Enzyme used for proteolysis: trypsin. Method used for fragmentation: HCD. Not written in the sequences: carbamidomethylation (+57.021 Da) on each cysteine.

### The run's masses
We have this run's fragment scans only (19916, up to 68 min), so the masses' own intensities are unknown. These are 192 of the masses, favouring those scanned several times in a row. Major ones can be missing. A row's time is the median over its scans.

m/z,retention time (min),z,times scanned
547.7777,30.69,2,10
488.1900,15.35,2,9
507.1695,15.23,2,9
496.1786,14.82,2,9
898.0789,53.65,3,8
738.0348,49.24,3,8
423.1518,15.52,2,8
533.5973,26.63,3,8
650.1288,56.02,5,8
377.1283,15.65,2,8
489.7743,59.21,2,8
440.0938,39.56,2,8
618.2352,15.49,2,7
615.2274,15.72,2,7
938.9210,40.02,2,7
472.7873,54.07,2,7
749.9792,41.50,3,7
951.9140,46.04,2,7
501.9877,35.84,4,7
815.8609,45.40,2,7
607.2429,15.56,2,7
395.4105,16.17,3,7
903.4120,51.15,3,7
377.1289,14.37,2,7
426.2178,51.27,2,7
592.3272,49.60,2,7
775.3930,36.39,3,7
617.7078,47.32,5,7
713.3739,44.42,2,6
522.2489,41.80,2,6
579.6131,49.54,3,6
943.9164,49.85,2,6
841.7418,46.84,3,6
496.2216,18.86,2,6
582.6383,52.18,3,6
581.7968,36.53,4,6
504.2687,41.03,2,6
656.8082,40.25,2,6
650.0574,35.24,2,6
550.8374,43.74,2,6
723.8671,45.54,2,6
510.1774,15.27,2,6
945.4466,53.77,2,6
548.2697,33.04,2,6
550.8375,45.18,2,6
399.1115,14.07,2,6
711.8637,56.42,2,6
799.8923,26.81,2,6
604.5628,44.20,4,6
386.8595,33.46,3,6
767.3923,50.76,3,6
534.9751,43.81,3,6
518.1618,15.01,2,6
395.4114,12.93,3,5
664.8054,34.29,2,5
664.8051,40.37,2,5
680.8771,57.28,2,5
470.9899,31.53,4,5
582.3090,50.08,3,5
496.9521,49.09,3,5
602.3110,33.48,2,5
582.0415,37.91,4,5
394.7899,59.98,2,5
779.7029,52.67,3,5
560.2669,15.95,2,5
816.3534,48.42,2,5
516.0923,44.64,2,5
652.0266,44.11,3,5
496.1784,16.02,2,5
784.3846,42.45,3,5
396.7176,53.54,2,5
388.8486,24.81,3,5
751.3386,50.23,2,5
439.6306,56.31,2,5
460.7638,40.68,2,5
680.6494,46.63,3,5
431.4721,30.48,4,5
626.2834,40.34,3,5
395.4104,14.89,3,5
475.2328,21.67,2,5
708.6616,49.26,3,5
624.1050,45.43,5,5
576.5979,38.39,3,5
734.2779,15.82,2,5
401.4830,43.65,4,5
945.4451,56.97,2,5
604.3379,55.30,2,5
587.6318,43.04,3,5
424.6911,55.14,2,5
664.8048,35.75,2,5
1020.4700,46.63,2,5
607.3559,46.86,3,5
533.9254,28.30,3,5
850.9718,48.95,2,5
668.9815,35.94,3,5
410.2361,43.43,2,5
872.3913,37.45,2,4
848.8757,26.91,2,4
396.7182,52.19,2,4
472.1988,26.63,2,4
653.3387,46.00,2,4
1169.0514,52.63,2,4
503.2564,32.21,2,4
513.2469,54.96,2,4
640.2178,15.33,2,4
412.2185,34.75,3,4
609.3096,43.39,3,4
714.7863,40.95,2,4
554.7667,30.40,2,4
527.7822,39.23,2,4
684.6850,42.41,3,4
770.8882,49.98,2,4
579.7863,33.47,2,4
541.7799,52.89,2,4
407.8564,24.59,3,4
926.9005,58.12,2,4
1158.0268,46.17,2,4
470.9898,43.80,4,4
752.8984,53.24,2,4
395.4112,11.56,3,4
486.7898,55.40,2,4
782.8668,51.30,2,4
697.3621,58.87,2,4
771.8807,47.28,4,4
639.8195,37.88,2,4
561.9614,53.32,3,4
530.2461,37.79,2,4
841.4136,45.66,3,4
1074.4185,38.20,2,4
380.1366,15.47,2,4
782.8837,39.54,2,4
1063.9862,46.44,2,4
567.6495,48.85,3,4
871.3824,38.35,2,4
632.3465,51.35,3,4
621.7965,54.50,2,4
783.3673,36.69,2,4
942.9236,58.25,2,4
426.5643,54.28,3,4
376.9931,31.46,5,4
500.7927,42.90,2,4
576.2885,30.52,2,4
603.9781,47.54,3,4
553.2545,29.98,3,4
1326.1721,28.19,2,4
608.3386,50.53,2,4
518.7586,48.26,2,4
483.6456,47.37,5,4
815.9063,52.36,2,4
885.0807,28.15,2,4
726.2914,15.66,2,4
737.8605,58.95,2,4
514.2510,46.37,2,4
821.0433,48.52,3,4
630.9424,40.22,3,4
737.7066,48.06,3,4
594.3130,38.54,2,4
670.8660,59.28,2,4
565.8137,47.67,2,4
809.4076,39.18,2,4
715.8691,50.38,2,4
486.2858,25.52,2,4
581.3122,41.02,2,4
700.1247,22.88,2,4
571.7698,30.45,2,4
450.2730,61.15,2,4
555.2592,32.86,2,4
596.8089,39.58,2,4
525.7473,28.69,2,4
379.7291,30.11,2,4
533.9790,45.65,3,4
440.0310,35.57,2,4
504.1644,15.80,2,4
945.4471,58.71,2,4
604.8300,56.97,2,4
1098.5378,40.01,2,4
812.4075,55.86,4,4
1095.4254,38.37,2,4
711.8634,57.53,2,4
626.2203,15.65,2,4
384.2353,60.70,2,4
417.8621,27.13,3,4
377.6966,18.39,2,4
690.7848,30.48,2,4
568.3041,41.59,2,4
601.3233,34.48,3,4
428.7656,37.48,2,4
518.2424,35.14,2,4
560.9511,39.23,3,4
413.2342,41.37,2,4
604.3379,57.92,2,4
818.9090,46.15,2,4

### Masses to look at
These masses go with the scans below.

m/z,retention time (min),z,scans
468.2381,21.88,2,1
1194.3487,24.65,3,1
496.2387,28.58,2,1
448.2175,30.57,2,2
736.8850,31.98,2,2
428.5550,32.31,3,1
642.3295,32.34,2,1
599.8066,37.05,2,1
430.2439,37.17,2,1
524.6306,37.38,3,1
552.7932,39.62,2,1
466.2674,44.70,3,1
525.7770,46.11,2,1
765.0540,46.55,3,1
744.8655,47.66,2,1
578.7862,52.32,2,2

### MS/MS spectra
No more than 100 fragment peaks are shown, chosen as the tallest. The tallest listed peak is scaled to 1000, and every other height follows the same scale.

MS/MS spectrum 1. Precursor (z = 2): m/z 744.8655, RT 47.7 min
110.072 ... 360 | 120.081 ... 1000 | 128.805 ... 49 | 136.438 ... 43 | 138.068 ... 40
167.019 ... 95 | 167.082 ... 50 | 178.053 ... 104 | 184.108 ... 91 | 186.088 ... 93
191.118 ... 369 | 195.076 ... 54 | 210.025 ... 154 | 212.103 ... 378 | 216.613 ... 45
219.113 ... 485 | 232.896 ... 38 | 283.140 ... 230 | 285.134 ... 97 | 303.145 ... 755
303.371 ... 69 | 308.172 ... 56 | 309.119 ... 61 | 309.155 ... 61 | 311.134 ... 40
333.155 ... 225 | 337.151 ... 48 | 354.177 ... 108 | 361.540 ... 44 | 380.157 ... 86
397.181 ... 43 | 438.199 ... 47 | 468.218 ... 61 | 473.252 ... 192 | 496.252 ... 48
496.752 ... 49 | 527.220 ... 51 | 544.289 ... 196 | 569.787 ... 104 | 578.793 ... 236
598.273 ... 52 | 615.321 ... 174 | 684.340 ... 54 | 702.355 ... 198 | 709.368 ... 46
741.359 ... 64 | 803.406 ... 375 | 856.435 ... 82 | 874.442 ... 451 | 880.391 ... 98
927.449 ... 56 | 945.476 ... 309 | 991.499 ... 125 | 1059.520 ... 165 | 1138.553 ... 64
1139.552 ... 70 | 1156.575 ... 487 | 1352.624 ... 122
Best match: FANPNAATSAAGIHF
Certainty: very high
Other contenders: none close
Annotation: 110.072 is Imm-H | 120.081 is Imm-F | 184.108 is internal NP-28 | 186.088 is internal AN | 191.118 is a2 | 212.103 is internal NP | 219.113 is b2 | 283.140 is internal ANP | 285.134 is y2-18 | 303.145 is y2 | 308.172 is internal GIH | 333.155 is b3 | 354.177 is internal PNAA | 397.181 is internal ANPN | 473.252 is y4 | 527.220 is b5-17 | 544.289 is y5 | 569.787 is y12-18^2+ | 578.793 is y12^2+ | 615.321 is y6 | 684.340 is y7-18 | 702.355 is y7 | 803.406 is y8 | 856.435 is y9-18 | 874.442 is y9 | 945.476 is y10 | 1059.520 is y11 | 1138.553 is y12-18 | 1139.552 is y12-17 | 1156.575 is y12

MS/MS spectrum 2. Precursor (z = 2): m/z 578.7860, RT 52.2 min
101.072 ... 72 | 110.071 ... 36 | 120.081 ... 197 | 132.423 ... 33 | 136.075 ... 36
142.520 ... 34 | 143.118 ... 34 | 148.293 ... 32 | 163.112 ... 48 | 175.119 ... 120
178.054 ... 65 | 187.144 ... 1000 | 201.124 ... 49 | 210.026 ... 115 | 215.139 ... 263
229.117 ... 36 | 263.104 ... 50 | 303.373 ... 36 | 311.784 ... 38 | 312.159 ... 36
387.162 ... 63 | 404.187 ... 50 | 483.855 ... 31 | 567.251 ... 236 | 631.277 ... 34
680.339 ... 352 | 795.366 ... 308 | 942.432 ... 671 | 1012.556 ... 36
Best match: TLFDLYNDR
Certainty: very high
Other contenders: none close
Annotation: 120.081 is Imm-F | 136.075 is Imm-Y | 175.119 is y1 | 187.144 is a2 | 201.124 is internal DL-28 | 215.139 is b2 | 229.117 is internal DL | 263.104 is internal FD | 387.162 is y3-17 | 404.187 is y3 | 567.251 is y4 | 680.339 is y5 | 795.366 is y6 | 942.432 is y7

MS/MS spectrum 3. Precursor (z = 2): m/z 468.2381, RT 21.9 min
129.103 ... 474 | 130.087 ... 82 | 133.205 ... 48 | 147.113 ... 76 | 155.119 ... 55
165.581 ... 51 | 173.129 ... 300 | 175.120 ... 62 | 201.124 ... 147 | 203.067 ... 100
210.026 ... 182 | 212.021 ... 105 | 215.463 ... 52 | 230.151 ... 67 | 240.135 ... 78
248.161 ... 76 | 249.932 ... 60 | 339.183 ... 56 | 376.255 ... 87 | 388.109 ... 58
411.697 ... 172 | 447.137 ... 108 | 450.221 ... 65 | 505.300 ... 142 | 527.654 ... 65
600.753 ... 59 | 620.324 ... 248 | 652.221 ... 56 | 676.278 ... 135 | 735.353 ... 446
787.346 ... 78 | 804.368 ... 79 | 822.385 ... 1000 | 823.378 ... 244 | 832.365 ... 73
Best match: LSDDEKTK
Certainty: very high
Other contenders: none close
Annotation: 129.103 is y1-18 | 130.087 is y1-17 | 147.113 is y1 | 173.129 is a2 | 201.124 is b2 | 203.067 is internal SD | 230.151 is y2-18 | 248.161 is y2 | 376.255 is y3 | 411.697 is y7^2+ | 447.137 is internal SDDE | 505.300 is y4 | 620.324 is y5 | 735.353 is y6 | 804.368 is y7-18 | 822.385 is y7

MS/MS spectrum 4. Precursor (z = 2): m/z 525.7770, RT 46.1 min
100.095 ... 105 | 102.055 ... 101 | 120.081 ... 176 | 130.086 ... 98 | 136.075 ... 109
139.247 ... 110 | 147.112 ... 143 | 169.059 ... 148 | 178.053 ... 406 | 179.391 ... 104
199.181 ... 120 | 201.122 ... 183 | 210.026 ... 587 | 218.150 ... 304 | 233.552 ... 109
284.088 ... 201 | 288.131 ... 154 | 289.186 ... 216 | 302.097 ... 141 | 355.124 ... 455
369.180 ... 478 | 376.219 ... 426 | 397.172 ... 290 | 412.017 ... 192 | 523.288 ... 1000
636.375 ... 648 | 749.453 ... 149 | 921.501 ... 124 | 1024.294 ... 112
Best match: EGDLLFSAAK
Certainty: very high
Other contenders: none close
Annotation: 102.055 is a1 | 120.081 is Imm-F | 130.086 is y1-17 | 147.112 is y1 | 169.059 is b2-18 | 201.122 is y2-17 | 218.150 is y2 | 284.088 is b3-18 | 289.186 is y3 | 302.097 is b3 | 376.219 is y4 | 397.172 is b4-18 | 523.288 is y5 | 636.375 is y6 | 749.453 is y7 | 921.501 is y9

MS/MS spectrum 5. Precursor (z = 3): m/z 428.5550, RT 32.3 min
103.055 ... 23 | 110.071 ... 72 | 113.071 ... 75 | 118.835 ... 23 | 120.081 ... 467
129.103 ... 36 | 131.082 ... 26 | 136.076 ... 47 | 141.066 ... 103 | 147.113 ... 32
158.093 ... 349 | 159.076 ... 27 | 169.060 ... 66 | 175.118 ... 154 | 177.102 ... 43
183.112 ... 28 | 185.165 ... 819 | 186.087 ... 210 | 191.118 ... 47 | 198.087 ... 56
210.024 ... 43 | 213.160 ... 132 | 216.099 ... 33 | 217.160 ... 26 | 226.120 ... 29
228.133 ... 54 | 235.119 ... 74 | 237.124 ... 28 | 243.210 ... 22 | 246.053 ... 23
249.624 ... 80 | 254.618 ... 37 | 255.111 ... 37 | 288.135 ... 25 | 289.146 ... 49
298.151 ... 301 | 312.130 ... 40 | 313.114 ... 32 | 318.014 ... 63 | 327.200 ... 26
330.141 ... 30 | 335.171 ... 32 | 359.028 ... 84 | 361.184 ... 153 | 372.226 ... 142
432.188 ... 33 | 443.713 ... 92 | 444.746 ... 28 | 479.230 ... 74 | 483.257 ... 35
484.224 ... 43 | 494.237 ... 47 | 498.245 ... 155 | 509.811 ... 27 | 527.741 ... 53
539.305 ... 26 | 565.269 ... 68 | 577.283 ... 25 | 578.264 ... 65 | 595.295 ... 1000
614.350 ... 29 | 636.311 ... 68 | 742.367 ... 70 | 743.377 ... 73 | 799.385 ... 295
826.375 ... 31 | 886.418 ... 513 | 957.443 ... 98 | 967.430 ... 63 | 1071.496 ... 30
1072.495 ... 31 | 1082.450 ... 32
Best match: VINASGFPHGER
Certainty: very high
Other contenders: none close
Annotation: 110.071 is Imm-H | 120.081 is Imm-F | 131.082 is internal AS-28 | 141.066 is internal AS-18 | 158.093 is y1-17 | 159.076 is internal AS | 175.118 is y1 | 185.165 is a2 | 186.087 is internal NA | 198.087 is internal ASG-18 | 213.160 is b2 | 216.099 is internal ASG | 228.133 is internal IN | 235.119 is internal PH | 249.624 is y4^2+ | 289.146 is y5-18^2+ | 298.151 is y5^2+ | 327.200 is b3 | 330.141 is internal NASG | 361.184 is y3 | 443.713 is y8^2+ | 479.230 is y9^2+ | 498.245 is y4 | 527.741 is y10-17^2+ | 577.283 is y5-18 | 578.264 is y5-17 | 595.295 is y5 | 742.367 is y6 | 799.385 is y7 | 886.418 is y8 | 957.443 is y9 | 1071.496 is y10 | 1072.495 is y10 iso1

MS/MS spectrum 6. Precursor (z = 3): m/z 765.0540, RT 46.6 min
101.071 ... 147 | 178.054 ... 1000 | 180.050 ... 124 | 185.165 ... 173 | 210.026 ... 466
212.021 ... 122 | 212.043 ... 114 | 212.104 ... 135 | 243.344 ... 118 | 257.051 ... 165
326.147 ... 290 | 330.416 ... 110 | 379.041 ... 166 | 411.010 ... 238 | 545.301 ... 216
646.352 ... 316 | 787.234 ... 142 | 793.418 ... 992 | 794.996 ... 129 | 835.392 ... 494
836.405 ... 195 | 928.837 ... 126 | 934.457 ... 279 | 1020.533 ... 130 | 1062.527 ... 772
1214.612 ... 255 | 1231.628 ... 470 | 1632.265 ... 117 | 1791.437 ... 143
Best match: LVTHGPDDVQPNNIFTGEIAR
Certainty: high
Other contenders: none close
Annotation: 101.071 is Imm-Q | 185.165 is a2 | 212.104 is internal PN | 326.147 is internal PNN | 545.301 is y5 | 646.352 is y6 | 793.418 is y7 | 835.392 is b8 | 836.405 is y15-17^2+ | 934.457 is b9 | 1020.533 is y9 | 1062.527 is b10 | 1214.612 is y11-17 | 1231.628 is y11

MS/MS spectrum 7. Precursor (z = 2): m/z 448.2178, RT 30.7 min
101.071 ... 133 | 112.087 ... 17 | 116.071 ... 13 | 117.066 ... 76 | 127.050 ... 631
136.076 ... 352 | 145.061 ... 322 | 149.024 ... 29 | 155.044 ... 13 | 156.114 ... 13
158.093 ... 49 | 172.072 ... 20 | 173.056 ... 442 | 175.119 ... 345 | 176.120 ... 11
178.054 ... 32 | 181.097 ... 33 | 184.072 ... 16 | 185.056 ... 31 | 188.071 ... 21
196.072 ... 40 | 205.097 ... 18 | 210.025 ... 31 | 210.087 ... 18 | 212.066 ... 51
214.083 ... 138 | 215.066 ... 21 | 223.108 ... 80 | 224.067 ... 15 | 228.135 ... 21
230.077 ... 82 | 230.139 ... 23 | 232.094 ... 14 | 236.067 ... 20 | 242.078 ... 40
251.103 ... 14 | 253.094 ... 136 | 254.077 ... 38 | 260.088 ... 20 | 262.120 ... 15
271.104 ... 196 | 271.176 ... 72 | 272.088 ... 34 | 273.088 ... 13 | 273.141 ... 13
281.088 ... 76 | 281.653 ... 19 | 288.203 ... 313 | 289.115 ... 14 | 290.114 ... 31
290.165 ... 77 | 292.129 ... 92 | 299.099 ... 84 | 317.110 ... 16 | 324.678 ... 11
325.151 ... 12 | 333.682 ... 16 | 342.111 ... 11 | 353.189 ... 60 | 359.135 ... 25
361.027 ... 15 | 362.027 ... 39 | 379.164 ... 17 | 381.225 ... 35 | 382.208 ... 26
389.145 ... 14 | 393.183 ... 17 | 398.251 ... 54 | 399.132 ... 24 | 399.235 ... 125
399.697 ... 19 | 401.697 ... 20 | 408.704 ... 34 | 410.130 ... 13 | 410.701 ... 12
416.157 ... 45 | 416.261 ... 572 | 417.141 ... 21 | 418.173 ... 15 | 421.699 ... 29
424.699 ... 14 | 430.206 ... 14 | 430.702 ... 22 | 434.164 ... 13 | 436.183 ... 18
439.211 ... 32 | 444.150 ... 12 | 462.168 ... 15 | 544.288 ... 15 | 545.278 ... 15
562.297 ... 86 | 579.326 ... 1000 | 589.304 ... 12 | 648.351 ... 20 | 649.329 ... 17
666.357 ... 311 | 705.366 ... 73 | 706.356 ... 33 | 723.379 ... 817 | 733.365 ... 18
Best match: GDGSYQLR
Certainty: very high
Other contenders: none close
Annotation: 101.071 is Imm-Q | 112.087 is Imm-R-17 | 136.076 is Imm-Y | 145.061 is a2 | 155.044 is b2-18 | 158.093 is y1-17 | 173.056 is b2 | 175.119 is y1 | 212.066 is b3-18 | 223.108 is internal SY-28 | 230.077 is b3 | 242.078 is internal DGS-18 | 251.103 is internal SY | 260.088 is internal DGS | 271.176 is y2-17 | 281.653 is y4-17^2+ | 288.203 is y2 | 289.115 is a4 | 290.165 is y4^2+ | 292.129 is internal YQ | 299.099 is b4-18 | 317.110 is b4 | 324.678 is y5-18^2+ | 333.682 is y5^2+ | 353.189 is y6-18^2+ | 379.164 is internal SYQ | 398.251 is y3-18 | 399.235 is y3-17 | 410.701 is y7-18^2+ | 416.261 is y3 | 436.183 is internal GSYQ | 439.211 is parent-18^2+ | 562.297 is y4-17 | 579.326 is y4 | 648.351 is y5-18 | 649.329 is y5-17 | 666.357 is y5 | 705.366 is y6-18 | 706.356 is y6-17 | 723.379 is y6

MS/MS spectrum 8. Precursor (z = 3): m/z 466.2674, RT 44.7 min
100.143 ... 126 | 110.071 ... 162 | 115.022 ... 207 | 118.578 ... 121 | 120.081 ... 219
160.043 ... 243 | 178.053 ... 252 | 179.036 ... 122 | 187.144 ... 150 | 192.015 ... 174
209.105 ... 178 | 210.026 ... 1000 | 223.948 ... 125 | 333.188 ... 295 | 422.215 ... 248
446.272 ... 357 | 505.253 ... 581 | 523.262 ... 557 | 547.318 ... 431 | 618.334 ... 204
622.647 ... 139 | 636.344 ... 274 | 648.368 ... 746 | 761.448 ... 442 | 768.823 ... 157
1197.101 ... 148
Best match: HAAAATLLTTLASR
Certainty: very high
Other contenders: none close
Annotation: 110.071 is Imm-H | 209.105 is b2 | 333.188 is y3 | 422.215 is b5 | 446.272 is y4 | 505.253 is b6-18 | 523.262 is b6 | 547.318 is y5 | 618.334 is b7-18 | 636.344 is b7 | 648.368 is y6 | 761.448 is y7

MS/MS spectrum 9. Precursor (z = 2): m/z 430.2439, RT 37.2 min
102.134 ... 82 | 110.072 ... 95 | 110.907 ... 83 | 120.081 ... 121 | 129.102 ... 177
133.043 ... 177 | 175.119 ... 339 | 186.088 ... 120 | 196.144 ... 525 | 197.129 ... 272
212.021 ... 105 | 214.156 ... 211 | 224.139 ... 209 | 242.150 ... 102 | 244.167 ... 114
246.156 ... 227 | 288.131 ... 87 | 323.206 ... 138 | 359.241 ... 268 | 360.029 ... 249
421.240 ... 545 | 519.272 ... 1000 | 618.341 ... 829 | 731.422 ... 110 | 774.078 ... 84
Best match: QLVCLAR
Certainty: very high
Other contenders: none close
Annotation: 133.043 is Imm-C(cam) | 175.119 is y1 | 214.156 is a2 | 224.139 is b2-18 | 242.150 is b2 | 246.156 is y2 | 323.206 is b3-18 | 359.241 is y3 | 421.240 is parent-18^2+ | 519.272 is y4 | 618.341 is y5 | 731.422 is y6

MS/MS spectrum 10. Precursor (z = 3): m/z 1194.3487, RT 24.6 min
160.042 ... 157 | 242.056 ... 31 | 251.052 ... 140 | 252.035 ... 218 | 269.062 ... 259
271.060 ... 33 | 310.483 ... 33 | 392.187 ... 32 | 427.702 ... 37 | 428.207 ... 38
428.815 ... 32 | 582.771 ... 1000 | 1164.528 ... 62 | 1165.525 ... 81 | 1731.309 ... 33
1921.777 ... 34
Best match: unknown

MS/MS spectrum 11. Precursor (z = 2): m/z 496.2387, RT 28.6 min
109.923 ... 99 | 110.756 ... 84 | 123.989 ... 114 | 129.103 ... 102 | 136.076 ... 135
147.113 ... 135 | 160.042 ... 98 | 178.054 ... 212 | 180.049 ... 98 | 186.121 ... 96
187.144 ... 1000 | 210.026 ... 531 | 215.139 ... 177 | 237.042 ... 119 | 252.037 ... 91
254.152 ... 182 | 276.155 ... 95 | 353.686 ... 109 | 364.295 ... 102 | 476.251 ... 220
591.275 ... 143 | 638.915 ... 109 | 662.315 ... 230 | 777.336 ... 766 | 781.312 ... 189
Best match: TLDADEATR
Certainty: very high
Other contenders: none close
Annotation: 187.144 is a2 | 215.139 is b2 | 476.251 is y4 | 591.275 is y5 | 662.315 is y6 | 777.336 is y7

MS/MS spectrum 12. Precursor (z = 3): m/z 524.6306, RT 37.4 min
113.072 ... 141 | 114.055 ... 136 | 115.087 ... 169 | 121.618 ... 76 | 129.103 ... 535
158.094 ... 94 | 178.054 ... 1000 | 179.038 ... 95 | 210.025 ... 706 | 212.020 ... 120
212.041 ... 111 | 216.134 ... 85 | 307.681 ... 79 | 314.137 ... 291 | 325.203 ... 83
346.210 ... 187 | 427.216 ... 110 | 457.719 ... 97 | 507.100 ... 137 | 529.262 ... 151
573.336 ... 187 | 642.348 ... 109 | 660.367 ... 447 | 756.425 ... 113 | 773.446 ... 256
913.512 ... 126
Best match: SKPTDIRLSNIGAAK via the M+1 peak
Certainty: low
Other contenders: SKPTDIRLSN[Deamidated]IGAAK (very low)
Deamidation and a 13C precursor both add about 1 Da.
Annotation for the first candidate: 129.103 is y1-18 | 216.134 is b2 | 314.137 is internal PTD | 346.210 is y4 | 427.216 is internal PTDI | 529.262 is b5 | 573.336 is y6 | 642.348 is b6 | 660.367 is y7 | 756.425 is y8-17 | 773.446 is y8

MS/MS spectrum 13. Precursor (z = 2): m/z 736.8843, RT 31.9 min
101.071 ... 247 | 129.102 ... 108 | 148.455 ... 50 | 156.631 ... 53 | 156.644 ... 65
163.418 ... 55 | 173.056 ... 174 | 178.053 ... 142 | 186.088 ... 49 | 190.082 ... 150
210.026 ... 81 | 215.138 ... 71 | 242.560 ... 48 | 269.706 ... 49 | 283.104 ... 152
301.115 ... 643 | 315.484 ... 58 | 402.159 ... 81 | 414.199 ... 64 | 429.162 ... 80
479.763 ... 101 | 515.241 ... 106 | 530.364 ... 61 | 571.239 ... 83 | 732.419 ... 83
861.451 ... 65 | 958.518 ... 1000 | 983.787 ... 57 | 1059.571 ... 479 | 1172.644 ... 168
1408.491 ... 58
Best match: DGQITPESDAALKK
Certainty: very high
Other contenders: none close
Annotation: 101.071 is Imm-Q | 129.102 is y1-18 | 173.056 is b2 | 186.088 is internal GQ | 215.138 is internal IT | 283.104 is b3-18 | 301.115 is b3 | 414.199 is b4 | 429.162 is internal PESD | 479.763 is y9^2+ | 515.241 is b5 | 530.364 is y5 | 732.419 is y7 | 861.451 is y8 | 958.518 is y9 | 1059.571 is y10 | 1172.644 is y11

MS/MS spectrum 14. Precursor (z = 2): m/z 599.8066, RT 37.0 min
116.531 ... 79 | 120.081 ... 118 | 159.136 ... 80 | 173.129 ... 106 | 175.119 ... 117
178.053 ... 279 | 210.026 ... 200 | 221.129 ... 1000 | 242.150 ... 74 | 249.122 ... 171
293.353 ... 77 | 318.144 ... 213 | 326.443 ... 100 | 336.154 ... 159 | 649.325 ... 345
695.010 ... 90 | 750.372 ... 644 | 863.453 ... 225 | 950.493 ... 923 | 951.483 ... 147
Best match: TFSLTSSQTAR
Certainty: very high
Other contenders: none close
Annotation: 120.081 is Imm-F | 175.119 is y1 | 221.129 is a2 | 249.122 is b2 | 318.144 is b3-18 | 336.154 is b3 | 649.325 is y6 | 750.372 is y7 | 863.453 is y8 | 950.493 is y9

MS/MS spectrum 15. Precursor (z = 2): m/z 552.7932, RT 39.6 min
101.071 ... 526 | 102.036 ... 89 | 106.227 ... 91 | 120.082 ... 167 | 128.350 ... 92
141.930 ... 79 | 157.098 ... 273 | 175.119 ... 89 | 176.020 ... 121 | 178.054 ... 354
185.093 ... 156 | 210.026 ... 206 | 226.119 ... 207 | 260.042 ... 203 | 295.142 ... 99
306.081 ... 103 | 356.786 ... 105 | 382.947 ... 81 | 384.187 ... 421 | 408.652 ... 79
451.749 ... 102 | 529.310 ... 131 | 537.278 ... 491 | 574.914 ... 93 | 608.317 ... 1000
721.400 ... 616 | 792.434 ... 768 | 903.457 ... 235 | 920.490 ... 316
Best match: SPQAIAGAFSR
Certainty: very high
Other contenders: none close
Annotation: 101.071 is Imm-Q | 120.082 is Imm-F | 157.098 is a2 | 175.119 is y1 | 185.093 is b2 | 226.119 is internal PQ | 295.142 is b3-18 | 384.187 is b4 | 451.749 is y9-18^2+ | 537.278 is y5 | 608.317 is y6 | 721.400 is y7 | 792.434 is y8 | 903.457 is y9-17 | 920.490 is y9

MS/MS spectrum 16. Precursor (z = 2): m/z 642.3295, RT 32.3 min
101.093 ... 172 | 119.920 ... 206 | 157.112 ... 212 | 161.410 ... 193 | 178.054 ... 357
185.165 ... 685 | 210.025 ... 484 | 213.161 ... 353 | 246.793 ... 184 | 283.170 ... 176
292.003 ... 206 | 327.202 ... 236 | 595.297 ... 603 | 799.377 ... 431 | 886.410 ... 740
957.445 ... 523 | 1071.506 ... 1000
The same neutral mass as scan 5, in a different charge state and at about the same time. Shared peaks include scan 5's b2, b3, y5, y7, y8, y9 and y10.
Best match: VINASGFPHGER
Certainty: high
Other contenders: none close
Annotation: 185.165 is a2 | 213.161 is b2 | 327.202 is b3 | 595.297 is y5 | 799.377 is y7 | 886.410 is y8 | 957.445 is y9 | 1071.506 is y10

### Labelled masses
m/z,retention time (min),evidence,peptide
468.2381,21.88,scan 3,LSDDEKTK
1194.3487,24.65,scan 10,unknown
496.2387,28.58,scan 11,TLDADEATR
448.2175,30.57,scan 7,GDGSYQLR
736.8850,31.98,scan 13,DGQITPESDAALKK
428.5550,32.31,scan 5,VINASGFPHGER
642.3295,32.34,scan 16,VINASGFPHGER
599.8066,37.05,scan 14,TFSLTSSQTAR
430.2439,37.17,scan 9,QLVCLAR
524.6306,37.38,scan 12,SKPTDIRLSNIGAAK via the M+1 peak (uncertain)
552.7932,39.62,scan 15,SPQAIAGAFSR
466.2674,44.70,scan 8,HAAAATLLTTLASR
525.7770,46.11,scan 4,EGDLLFSAAK
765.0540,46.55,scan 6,LVTHGPDDVQPNNIFTGEIAR
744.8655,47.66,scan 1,FANPNAATSAAGIHF
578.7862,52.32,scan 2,TLFDLYNDR